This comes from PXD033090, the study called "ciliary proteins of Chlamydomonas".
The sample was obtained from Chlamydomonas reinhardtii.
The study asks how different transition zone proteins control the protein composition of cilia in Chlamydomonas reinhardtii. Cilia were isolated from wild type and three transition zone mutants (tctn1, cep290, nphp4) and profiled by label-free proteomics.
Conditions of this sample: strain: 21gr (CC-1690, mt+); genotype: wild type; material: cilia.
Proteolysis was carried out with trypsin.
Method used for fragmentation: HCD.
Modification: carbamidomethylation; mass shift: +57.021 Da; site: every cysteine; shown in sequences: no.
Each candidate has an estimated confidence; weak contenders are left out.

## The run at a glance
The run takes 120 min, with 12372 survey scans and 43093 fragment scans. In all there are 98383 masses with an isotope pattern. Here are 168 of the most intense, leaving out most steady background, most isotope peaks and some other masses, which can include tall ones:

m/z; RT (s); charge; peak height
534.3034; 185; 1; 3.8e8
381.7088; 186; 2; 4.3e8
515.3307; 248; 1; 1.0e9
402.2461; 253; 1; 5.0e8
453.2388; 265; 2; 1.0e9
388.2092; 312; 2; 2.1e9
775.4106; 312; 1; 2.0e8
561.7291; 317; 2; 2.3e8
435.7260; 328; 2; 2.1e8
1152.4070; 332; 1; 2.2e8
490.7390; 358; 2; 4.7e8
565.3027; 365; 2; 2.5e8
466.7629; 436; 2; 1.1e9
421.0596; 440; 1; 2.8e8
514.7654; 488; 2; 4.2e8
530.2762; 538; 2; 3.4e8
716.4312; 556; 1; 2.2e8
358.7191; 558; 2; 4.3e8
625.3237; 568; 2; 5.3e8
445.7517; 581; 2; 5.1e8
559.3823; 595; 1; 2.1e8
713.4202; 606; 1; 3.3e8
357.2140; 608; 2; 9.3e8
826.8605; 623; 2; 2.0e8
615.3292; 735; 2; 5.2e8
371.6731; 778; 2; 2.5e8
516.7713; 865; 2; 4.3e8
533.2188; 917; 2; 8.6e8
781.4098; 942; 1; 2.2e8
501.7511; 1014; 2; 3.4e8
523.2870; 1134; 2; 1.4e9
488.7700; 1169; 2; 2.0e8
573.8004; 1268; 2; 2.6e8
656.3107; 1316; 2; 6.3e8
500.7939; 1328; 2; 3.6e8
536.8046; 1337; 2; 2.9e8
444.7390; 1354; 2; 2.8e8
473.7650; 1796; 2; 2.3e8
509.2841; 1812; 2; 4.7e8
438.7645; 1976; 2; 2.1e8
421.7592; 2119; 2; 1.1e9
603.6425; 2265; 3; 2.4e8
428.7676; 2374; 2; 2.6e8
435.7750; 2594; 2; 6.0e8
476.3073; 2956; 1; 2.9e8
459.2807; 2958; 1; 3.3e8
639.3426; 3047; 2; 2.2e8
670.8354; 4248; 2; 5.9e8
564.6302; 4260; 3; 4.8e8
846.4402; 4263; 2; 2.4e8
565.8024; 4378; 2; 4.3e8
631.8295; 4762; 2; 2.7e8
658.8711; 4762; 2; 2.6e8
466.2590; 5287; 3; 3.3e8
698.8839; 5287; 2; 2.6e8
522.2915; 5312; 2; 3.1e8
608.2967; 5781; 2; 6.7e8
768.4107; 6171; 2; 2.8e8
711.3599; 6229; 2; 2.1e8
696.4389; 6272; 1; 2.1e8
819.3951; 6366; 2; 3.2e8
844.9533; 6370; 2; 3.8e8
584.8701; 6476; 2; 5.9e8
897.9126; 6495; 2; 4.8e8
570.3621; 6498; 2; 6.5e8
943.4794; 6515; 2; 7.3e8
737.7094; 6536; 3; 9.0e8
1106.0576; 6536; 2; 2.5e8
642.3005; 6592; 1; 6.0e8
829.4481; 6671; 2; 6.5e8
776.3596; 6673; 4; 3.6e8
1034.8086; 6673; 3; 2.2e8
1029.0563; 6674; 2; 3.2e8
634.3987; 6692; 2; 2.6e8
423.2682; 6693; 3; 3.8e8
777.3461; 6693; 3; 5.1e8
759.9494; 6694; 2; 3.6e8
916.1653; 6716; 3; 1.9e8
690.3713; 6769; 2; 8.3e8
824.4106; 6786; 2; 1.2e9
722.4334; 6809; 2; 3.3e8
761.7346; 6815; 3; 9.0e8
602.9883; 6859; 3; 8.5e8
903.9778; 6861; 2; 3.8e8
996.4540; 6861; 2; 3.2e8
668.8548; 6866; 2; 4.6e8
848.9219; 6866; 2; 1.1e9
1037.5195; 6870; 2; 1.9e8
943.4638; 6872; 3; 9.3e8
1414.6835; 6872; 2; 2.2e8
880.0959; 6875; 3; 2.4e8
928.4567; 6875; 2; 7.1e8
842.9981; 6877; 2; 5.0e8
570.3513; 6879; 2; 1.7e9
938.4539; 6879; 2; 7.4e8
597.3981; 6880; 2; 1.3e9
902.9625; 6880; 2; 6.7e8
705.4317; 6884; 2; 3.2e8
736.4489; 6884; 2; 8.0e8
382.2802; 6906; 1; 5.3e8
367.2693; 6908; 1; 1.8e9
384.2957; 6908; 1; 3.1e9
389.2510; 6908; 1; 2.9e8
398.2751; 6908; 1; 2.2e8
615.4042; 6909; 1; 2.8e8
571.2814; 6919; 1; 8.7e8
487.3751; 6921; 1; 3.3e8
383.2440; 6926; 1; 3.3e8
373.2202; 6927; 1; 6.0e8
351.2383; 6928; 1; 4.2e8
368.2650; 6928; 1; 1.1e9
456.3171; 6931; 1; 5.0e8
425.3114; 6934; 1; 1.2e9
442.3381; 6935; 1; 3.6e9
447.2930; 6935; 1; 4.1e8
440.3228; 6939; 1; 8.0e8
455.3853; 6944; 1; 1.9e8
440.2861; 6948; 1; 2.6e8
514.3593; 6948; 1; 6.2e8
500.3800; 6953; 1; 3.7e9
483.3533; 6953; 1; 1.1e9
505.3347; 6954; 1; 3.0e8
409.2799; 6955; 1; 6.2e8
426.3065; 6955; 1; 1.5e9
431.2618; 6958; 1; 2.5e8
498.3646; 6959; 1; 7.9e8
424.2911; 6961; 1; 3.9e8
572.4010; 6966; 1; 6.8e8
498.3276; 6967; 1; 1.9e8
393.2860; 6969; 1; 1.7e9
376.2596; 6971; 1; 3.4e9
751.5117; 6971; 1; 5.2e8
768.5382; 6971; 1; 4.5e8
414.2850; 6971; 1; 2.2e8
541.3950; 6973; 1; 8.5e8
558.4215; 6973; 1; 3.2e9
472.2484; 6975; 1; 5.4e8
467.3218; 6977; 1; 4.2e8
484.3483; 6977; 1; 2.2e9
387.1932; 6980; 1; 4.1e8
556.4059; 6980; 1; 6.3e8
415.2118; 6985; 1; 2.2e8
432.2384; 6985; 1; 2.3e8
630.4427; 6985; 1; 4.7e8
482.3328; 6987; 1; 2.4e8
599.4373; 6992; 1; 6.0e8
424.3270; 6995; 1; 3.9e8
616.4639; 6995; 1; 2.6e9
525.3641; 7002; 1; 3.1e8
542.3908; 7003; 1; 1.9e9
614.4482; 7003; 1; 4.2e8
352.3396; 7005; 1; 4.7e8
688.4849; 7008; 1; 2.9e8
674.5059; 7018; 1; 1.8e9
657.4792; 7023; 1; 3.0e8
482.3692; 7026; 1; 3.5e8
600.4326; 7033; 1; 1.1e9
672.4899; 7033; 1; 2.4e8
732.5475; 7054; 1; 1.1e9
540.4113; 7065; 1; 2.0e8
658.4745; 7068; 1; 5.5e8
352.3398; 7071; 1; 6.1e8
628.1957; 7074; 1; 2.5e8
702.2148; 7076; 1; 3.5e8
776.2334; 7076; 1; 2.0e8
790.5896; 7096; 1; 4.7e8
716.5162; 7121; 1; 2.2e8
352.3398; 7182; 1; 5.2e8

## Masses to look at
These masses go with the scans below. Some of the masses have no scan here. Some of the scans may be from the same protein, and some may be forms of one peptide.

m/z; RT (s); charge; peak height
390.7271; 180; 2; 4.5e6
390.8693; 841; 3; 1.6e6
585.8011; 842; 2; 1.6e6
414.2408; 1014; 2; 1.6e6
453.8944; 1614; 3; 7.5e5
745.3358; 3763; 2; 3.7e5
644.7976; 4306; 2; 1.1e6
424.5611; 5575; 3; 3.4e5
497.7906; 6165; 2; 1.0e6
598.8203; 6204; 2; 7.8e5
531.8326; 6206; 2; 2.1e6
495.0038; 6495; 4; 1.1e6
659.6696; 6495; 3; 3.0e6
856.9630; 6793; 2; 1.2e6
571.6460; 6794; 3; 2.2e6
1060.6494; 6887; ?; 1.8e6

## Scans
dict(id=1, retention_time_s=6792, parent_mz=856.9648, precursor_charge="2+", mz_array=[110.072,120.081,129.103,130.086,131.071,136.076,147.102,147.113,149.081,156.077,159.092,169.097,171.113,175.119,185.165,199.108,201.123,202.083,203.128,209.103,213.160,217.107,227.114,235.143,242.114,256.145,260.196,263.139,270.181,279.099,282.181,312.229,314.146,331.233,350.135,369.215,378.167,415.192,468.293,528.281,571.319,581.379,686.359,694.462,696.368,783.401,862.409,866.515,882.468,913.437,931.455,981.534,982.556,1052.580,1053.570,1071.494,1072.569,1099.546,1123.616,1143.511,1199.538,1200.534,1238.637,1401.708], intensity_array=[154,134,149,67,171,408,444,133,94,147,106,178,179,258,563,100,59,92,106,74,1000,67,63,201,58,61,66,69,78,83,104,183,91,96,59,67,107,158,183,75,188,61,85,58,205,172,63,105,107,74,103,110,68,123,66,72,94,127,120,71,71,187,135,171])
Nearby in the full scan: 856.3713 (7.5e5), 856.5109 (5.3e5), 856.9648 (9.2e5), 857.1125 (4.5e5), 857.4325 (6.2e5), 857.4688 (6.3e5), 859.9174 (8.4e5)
Assigned peaks: 213.160 b2, 185.165 a2, 136.076 imm(Y), 235.143 VY-CO internal, 312.229 b3, 468.293 y4, 1401.708 y13, 110.072 imm(H), 129.103 y1-H2O, 1238.637 y12, 147.113 y1, 1052.580 y10, 1123.616 y11, 981.534 y9, 378.167 VYD internal, 866.515 y8, 331.233 y3, 279.099 YD internal, 209.103 HA internal, 263.139 VY internal, 130.086 y1-NH3, 260.196 y2, 581.379 y5, 350.135 YDA internal, 694.462 y6
Candidate: VLVYDAADGDLLHALK
Reliability: 0.99
Protein: Intraflagellar transport protein 122 homolog (IFT122, H9CTG6)

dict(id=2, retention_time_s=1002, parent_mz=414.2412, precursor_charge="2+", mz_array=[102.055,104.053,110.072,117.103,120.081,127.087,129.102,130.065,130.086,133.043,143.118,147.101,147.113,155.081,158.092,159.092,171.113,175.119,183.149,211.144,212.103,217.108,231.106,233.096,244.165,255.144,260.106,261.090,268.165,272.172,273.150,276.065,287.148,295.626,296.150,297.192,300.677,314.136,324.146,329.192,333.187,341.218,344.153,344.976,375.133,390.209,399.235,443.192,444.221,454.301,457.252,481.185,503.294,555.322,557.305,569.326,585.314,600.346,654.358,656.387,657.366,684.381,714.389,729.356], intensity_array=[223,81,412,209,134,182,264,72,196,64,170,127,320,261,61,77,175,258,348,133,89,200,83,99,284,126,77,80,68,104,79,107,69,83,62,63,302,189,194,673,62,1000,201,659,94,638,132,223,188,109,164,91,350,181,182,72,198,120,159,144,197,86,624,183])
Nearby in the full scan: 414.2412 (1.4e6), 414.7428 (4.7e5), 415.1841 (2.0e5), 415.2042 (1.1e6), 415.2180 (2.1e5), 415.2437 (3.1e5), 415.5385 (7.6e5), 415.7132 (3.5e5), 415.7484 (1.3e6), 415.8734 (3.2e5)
Assigned peaks: 390.209 y4, 714.389 y8, 503.294 y5, 300.677 y6(2+), 175.119 y1, 657.366 y7, 171.113 b2, 143.118 a2, 600.346 y6, 212.103 GGP internal, 268.165 GPL internal, 333.187 y3, 158.092 y1-NH3
Candidate: LGGPLGSAR
Reliability: 0.99
Protein: Intraflagellar transport protein 122 homolog (IFT122, H9CTG6)

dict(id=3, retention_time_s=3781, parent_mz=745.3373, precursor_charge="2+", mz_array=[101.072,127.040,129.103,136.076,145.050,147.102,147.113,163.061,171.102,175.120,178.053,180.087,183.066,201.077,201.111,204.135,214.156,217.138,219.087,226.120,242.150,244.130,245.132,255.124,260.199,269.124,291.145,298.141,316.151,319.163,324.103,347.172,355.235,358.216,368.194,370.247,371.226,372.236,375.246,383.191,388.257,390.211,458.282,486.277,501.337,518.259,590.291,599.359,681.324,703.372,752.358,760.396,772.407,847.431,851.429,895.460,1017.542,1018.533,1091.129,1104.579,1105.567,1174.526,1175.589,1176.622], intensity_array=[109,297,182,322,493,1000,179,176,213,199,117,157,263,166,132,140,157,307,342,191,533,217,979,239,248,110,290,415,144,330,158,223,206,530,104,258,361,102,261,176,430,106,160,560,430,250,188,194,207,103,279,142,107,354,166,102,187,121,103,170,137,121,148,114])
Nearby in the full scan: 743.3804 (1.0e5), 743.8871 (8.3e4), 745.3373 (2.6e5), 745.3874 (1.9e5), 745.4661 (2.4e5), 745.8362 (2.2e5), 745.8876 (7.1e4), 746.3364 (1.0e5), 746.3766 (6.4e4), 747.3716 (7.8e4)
Assigned peaks: 298.141 b3-H2O, 319.163 y3, 136.076 imm(Y), 752.358 y7, 518.259 y5, 681.324 y6, 129.103 y1-H2O, 147.113 y1, 851.429 y8, 316.151 b3, 204.135 y2, 1174.526 y10, 101.072 imm(Q)
Candidate: DSIYCVAYAQN(+0.98)GK
Reliability: 0.99
Protein: Intraflagellar transport protein 122 homolog (IFT122, H9CTG6)

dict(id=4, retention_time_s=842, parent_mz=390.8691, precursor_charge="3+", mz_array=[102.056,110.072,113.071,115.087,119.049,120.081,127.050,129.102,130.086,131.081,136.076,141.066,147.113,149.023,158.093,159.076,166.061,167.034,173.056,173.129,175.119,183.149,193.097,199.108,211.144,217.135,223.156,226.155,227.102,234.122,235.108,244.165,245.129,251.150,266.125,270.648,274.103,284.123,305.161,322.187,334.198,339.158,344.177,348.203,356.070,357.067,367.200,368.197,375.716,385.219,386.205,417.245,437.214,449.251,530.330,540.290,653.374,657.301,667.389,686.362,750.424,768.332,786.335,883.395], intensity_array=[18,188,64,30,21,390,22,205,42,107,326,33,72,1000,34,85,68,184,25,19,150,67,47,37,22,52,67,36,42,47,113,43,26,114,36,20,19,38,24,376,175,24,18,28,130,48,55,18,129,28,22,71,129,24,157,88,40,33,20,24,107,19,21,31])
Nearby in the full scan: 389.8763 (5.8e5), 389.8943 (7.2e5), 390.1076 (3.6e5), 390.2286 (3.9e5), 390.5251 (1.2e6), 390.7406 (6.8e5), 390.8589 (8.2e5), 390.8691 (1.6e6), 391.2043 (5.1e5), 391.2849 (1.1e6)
Assigned peaks: 120.081 imm(F), 129.102 y1-H2O, 110.072 imm(H), 375.716 y6(2+), 131.081 a2, 750.424 y6, 540.290 y4, 159.076 b2, 147.113 y1, 367.200 y6-NH3(2+), 130.086 y1-NH3, 653.374 y5, 141.066 b2-H2O, 385.219 y3-H2O, 348.203 PLH internal, 449.251 y7(2+), 386.205 y3-NH3, 270.648 y4(2+), 274.103 b3
Candidate: TGDFPLHQQK
Reliability: 0.99
Protein: Intraflagellar transport protein 122 homolog (IFT122, H9CTG6)
Probably mixed in: GTKPEGYDFR/3 at m/z 390.53, with 175.119 y1, 322.187 y2, 437.214 y3, 657.301 y5, 786.335 y6, 883.395 y7

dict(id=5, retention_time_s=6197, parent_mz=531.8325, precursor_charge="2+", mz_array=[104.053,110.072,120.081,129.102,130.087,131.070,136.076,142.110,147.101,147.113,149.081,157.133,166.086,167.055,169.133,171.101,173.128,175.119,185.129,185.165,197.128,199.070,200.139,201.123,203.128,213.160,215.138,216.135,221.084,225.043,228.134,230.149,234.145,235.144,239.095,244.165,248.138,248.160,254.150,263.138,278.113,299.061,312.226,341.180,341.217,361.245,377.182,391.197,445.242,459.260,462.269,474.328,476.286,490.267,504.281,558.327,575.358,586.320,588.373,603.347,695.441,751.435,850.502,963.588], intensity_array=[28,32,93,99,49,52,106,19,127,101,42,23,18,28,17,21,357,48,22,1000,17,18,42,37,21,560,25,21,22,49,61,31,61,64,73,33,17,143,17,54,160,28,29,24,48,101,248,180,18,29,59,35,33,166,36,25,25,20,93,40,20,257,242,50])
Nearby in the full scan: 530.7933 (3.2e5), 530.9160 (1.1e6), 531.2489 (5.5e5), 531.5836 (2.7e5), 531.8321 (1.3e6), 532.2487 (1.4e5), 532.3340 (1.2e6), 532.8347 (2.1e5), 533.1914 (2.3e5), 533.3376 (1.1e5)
Assigned peaks: 185.165 a2, 213.160 b2, 751.435 y6, 377.182 VYN internal, 850.502 y7, 391.197 YNL internal, 490.267 LVYN internal, 278.113 YN internal, 248.160 y2, 136.076 imm(Y), 147.113 y1, 361.245 y3, 129.102 y1-H2O, 588.373 y5, 235.144 VY-CO internal, 228.134 NL internal, 263.138 VY internal, 963.588 y8, 130.087 y1-NH3, 341.217 NLI internal, 200.139 NL-CO internal, 504.281 YNLI internal, 474.328 y4, 230.149 y2-H2O, 312.226 b3, 215.138 IT internal, 197.128 IT-H2O internal
Candidate: VLVYNLITK
Reliability: 0.99
Protein: Intraflagellar transport protein 122 homolog (IFT122, H9CTG6)

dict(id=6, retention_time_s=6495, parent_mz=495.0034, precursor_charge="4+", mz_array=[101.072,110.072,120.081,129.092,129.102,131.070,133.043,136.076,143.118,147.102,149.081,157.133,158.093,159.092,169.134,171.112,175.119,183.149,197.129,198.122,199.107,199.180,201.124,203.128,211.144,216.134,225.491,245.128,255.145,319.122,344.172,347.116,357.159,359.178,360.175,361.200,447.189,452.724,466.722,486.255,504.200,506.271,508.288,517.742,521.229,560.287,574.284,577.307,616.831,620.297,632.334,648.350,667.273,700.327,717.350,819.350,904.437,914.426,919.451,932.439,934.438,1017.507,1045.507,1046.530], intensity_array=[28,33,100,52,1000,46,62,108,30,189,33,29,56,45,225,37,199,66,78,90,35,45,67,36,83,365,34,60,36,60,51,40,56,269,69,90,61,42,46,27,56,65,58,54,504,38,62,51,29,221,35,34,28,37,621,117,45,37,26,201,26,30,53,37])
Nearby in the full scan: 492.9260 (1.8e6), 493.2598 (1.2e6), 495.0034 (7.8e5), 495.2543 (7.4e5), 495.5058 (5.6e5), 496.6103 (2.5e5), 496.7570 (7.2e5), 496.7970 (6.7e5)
Assigned peaks: 717.350 y5, 521.229 y3, 216.134 b2, 359.178 y5(2+), 169.134 PV-CO internal, 620.297 y4, 175.119 y1, 120.081 imm(F), 361.200 y2, 198.122 b2-H2O, 211.144 LP internal, 197.129 PV internal, 183.149 LP-CO internal, 133.043 imm(C(cam)), 574.284 b10(2+), 447.189 PFSD internal, 245.128 PF internal, 319.122 CW-CO internal, 504.200 y3-NH3, 158.093 y1-NH3, 357.159 PVC internal, 517.742 b9(2+), 344.172 y2-NH3, 159.092 imm(W), 347.116 CW internal, 700.327 y5-NH3, 199.107 b2-NH3, 486.255 KEDL internal, 919.451 b8
Candidate: SKPFSDKEDLLPVCWR
Reliability: 0.98
Protein: Intraflagellar transport protein 122 homolog (IFT122, H9CTG6)

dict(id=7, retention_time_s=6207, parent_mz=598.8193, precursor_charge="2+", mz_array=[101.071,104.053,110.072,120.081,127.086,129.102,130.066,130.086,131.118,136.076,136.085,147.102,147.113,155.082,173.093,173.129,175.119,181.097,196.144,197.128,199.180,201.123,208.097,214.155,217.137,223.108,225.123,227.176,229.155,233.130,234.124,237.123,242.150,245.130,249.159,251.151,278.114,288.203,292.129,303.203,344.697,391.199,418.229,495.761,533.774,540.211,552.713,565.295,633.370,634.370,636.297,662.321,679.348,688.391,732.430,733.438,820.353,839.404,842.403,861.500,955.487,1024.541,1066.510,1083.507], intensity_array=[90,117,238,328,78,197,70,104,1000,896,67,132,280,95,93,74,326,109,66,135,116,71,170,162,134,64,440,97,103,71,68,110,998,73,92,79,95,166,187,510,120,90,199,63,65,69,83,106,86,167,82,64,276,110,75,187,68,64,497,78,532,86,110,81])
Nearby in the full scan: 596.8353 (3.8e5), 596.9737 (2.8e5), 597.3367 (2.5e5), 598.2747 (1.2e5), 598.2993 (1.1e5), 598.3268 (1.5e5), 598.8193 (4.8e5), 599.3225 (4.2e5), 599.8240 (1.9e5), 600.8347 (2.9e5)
Assigned peaks: 242.150 b2, 136.076 imm(Y), 955.487 y8, 303.203 y3, 842.403 y7, 225.123 b2-NH3, 120.081 imm(F), 147.113 y1, 418.229 y4, 129.102 y1-H2O, 214.155 a2, 565.295 y5, 130.086 y1-NH3, 229.155 y2-NH3, 278.114 YN internal, 101.071 imm(Q), 391.199 LYN internal, 540.211 YNFD internal, 662.321 y6-NH3
Candidate: LQLYNFDGVK
Reliability: 0.99
Protein: Intraflagellar transport protein 122 homolog (IFT122, H9CTG6)

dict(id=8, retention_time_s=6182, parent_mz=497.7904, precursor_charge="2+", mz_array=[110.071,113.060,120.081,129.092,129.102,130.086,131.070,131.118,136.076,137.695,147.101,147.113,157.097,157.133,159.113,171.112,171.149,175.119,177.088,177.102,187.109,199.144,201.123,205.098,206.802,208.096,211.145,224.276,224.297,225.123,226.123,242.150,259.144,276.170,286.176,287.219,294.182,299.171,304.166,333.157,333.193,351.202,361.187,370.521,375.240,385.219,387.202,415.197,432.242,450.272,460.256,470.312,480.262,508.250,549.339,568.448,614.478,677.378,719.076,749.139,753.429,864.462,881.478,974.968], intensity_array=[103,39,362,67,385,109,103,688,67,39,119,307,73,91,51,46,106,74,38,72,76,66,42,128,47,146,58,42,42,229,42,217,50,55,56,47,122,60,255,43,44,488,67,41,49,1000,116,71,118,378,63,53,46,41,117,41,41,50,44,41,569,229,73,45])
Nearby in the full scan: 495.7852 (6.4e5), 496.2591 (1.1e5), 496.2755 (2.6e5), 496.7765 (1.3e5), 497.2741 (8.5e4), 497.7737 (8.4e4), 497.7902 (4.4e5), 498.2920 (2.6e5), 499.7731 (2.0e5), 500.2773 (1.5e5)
Assigned peaks: 753.429 y7, 351.202 y3, 129.102 y1-H2O, 450.272 y4, 120.081 imm(F), 147.113 y1, 304.166 GFV internal, 225.123 b2-NH3, 864.462 y8-NH3, 242.150 b2, 294.182 y2, 549.339 y5, 130.086 y1-NH3, 299.171 b3, 276.170 y2-H2O, 333.193 y3-H2O, 333.157 QGF internal
Candidate: LQGFVVGFK
Reliability: 0.99
Protein: Intraflagellar transport protein 122 homolog (IFT122, H9CTG6)

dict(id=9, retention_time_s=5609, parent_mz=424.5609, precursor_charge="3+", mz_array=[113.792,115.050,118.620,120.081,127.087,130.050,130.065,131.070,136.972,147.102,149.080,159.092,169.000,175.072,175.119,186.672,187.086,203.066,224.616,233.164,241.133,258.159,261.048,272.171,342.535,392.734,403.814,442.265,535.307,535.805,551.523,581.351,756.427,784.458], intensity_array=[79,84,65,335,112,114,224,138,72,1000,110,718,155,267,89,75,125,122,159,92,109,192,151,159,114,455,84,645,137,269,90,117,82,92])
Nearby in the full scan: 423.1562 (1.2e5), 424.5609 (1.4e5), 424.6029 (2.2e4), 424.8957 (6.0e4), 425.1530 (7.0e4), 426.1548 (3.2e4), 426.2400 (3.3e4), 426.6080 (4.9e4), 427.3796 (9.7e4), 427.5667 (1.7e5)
Assigned peaks: 159.092 imm(W), 442.265 y7(2+), 392.734 y6(2+), 175.072 a2, 272.171 y2, 535.307 y8(2+), 203.066 b2, 581.351 y5-NH3, 784.458 y6, 175.119 y1
Candidate: DSWVWAVRPR
Reliability: 0.99
Protein: Intraflagellar transport protein 122 homolog (IFT122, H9CTG6)

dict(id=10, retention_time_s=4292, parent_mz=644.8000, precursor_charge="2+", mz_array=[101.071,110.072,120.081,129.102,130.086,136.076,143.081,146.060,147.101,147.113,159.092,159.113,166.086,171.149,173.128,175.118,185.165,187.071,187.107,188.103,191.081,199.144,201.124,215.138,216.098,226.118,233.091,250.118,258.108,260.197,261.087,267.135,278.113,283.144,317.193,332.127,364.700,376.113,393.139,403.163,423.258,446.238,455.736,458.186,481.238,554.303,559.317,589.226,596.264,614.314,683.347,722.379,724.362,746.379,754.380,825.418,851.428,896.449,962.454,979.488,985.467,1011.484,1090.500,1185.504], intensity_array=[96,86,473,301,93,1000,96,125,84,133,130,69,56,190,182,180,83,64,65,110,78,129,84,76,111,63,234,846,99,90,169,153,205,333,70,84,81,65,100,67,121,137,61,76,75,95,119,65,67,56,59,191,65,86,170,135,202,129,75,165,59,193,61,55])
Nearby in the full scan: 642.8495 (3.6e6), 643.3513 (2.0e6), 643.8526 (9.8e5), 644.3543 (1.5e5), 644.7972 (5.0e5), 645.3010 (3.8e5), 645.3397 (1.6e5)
Assigned peaks: 136.076 imm(Y), 250.118 a2, 129.102 y1-H2O, 278.113 b2, 1011.484 y9, 754.380 y6, 261.087 b2-NH3, 825.418 y7, 147.113 y1, 896.449 y8, 423.258 y3, 393.139 b3, 258.108 DAA internal, 554.303 y4, 130.086 y1-NH3, 260.197 y2, 332.127 AEM internal, 403.163 AAEM internal, 376.113 b3-NH3, 589.226 b6-NH3, 683.347 y5
Candidate: NYDAAAEMYIK
Reliability: 0.99
Protein: Intraflagellar transport protein 122 homolog (IFT122, H9CTG6)
Probably mixed in: FYQEYIEAAR/2 at m/z 645.31, with 175.118 y1, 317.193 y3, 446.238 y4, 559.317 y5, 722.379 y6, 851.428 y7, 979.488 y8

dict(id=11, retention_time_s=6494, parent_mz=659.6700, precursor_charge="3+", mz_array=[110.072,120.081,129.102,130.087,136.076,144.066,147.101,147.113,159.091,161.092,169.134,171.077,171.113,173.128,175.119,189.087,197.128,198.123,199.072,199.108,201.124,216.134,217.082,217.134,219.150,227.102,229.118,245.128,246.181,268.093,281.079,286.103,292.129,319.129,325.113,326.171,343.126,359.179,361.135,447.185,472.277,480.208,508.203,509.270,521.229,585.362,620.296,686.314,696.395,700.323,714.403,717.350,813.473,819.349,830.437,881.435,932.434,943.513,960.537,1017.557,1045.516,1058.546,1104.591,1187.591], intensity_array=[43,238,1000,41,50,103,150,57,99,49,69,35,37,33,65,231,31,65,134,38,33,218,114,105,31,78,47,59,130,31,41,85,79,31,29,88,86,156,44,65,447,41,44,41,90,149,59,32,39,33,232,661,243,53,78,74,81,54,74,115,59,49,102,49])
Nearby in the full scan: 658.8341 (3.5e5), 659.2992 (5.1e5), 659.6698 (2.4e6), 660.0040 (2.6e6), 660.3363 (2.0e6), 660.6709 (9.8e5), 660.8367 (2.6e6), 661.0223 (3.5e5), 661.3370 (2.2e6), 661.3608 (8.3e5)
Same neutral mass as scan 6, at another charge and at about the same time. The peaks in common include scan 6's b2, y1, y3, y4, y5 and y5(2+).
Assigned peaks: 717.350 y5, 120.081 imm(F), 216.134 b2, 359.179 y5(2+), 159.091 imm(W), 521.229 y3, 830.437 y6, 881.435 y14(2+), 447.185 PFSD internal, 198.123 b2-H2O, 175.119 y1, 620.296 y4, 943.513 y7, 1187.591 y9, 1058.546 y8, 199.108 b2-NH3, 700.323 y5-NH3
Candidate: SKPFSDKEDLLPVCWR
Reliability: 0.98
Protein: Intraflagellar transport protein 122 homolog (IFT122, H9CTG6)

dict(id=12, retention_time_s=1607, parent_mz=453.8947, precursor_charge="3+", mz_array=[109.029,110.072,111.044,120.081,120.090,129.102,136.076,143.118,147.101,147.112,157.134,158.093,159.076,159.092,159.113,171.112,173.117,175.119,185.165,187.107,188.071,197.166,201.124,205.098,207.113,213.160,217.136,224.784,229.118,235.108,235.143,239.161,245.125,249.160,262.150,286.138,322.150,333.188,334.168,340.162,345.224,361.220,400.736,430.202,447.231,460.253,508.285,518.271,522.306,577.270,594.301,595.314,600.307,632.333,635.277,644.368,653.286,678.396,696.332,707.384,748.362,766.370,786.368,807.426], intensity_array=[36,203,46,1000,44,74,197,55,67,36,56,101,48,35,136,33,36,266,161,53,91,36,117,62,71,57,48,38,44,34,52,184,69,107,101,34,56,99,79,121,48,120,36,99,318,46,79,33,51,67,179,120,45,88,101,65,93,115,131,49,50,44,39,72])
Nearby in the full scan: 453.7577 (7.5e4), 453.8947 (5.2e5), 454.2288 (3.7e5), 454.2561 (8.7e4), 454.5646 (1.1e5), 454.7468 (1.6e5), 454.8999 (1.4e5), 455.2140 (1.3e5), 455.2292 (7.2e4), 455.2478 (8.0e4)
Assigned peaks: 120.081 imm(F), 447.231 y4, 175.119 y1, 110.072 imm(H), 594.301 y5, 340.162 b3, 635.277 b6-H2O, 262.150 y2, 158.093 y1-NH3, 430.202 y4-NH3, 333.188 y3, 653.286 b6, 245.125 y2-NH3, 577.270 y5-NH3, 322.150 b3-H2O, 748.362 b7-H2O, 707.384 y6, 159.076 AS internal, 766.370 b7
Candidate: TTHPDTLFNASR
Reliability: 0.99
Protein: Intraflagellar transport protein 122 homolog (IFT122, H9CTG6)

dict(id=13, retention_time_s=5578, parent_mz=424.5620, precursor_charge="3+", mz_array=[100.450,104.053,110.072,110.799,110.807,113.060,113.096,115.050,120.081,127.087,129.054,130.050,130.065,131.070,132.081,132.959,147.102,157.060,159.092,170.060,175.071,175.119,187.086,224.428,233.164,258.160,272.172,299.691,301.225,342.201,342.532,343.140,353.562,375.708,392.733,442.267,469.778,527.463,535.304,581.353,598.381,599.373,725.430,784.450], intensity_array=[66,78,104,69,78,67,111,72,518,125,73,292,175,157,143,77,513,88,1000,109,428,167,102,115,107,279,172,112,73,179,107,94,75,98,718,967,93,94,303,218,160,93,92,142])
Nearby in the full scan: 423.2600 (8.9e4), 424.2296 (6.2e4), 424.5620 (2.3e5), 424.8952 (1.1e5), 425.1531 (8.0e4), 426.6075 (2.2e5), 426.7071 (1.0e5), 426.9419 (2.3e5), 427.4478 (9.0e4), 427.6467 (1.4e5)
The same precursor as scan 9. Shared peaks include that scan's y1, y2, y6, y6(2+), y7(2+) and y8(2+).
Assigned peaks: 159.092 imm(W), 442.267 y7(2+), 392.733 y6(2+), 175.071 a2, 535.304 y8(2+), 581.353 y5-NH3, 272.172 y2, 175.119 y1, 598.381 y5, 784.450 y6, 299.691 y5(2+)
Candidate: DSWVWAVRPR
Reliability: 0.99
Protein: Intraflagellar transport protein 122 homolog (IFT122, H9CTG6)

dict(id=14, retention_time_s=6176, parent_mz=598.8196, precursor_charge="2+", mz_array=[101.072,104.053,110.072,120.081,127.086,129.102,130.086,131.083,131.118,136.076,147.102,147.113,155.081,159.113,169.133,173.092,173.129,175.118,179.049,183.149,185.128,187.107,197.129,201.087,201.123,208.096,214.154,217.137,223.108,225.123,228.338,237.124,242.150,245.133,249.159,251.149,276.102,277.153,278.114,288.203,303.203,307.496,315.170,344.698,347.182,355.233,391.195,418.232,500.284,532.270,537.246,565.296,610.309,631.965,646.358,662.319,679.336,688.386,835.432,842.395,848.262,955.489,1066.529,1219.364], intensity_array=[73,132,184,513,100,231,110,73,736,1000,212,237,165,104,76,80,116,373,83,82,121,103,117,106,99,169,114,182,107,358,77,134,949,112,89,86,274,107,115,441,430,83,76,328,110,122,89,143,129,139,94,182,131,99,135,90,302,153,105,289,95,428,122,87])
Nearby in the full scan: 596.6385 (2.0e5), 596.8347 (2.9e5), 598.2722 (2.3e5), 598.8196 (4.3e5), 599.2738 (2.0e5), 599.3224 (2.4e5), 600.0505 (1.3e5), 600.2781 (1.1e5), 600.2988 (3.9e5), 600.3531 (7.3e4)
The same precursor as scan 7. The peaks in common include that scan's b2, y1, y3, y4, y5, y7 and y8.
Assigned peaks: 136.076 imm(Y), 242.150 b2, 120.081 imm(F), 303.203 y3, 955.489 y8, 225.123 b2-NH3, 679.336 y6, 842.395 y7, 147.113 y1, 129.102 y1-H2O, 565.296 y5, 418.232 y4, 500.284 b4-H2O, 1066.529 y9-NH3, 355.233 b3, 278.114 YN internal, 214.154 a2, 130.086 y1-NH3, 277.153 LY internal, 662.319 y6-NH3, 391.195 LYN internal, 249.159 LY-CO internal, 101.072 imm(Q)
Candidate: LQLYNFDGVK
Reliability: 0.99
Protein: Intraflagellar transport protein 122 homolog (IFT122, H9CTG6)

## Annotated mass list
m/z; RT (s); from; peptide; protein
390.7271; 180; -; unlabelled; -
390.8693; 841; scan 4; TGDFPLHQQK; IFT122
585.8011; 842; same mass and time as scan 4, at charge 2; TGDFPLHQQK; IFT122
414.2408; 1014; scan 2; LGGPLGSAR; IFT122
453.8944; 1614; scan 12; TTHPDTLFNASR; IFT122
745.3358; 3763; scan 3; DSIYCVAYAQN(+0.98)GK; IFT122
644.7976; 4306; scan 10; NYDAAAEMYIK; IFT122
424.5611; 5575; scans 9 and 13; DSWVWAVRPR; IFT122
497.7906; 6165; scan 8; LQGFVVGFK; IFT122
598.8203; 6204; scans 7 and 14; LQLYNFDGVK; IFT122
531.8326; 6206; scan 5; VLVYNLITK; IFT122
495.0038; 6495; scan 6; SKPFSDKEDLLPVCWR; IFT122
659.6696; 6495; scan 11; SKPFSDKEDLLPVCWR; IFT122
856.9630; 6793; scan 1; VLVYDAADGDLLHALK; IFT122
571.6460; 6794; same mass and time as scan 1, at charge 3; VLVYDAADGDLLHALK; IFT122
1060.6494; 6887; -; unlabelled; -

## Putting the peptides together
- Scans 1, 2, 3, 4, 5, 6, 7, 8, 9, 10, 11, 12, 13 and 14: 11 peptides of Intraflagellar transport protein 122 homolog (IFT122, H9CTG6). These scans cover residues 41-56, 60-72, 262-271, 395-404, 479-487, 521-539, 709-719, 919-930, 997-1012 and 1209-1217 of its 1239 residues.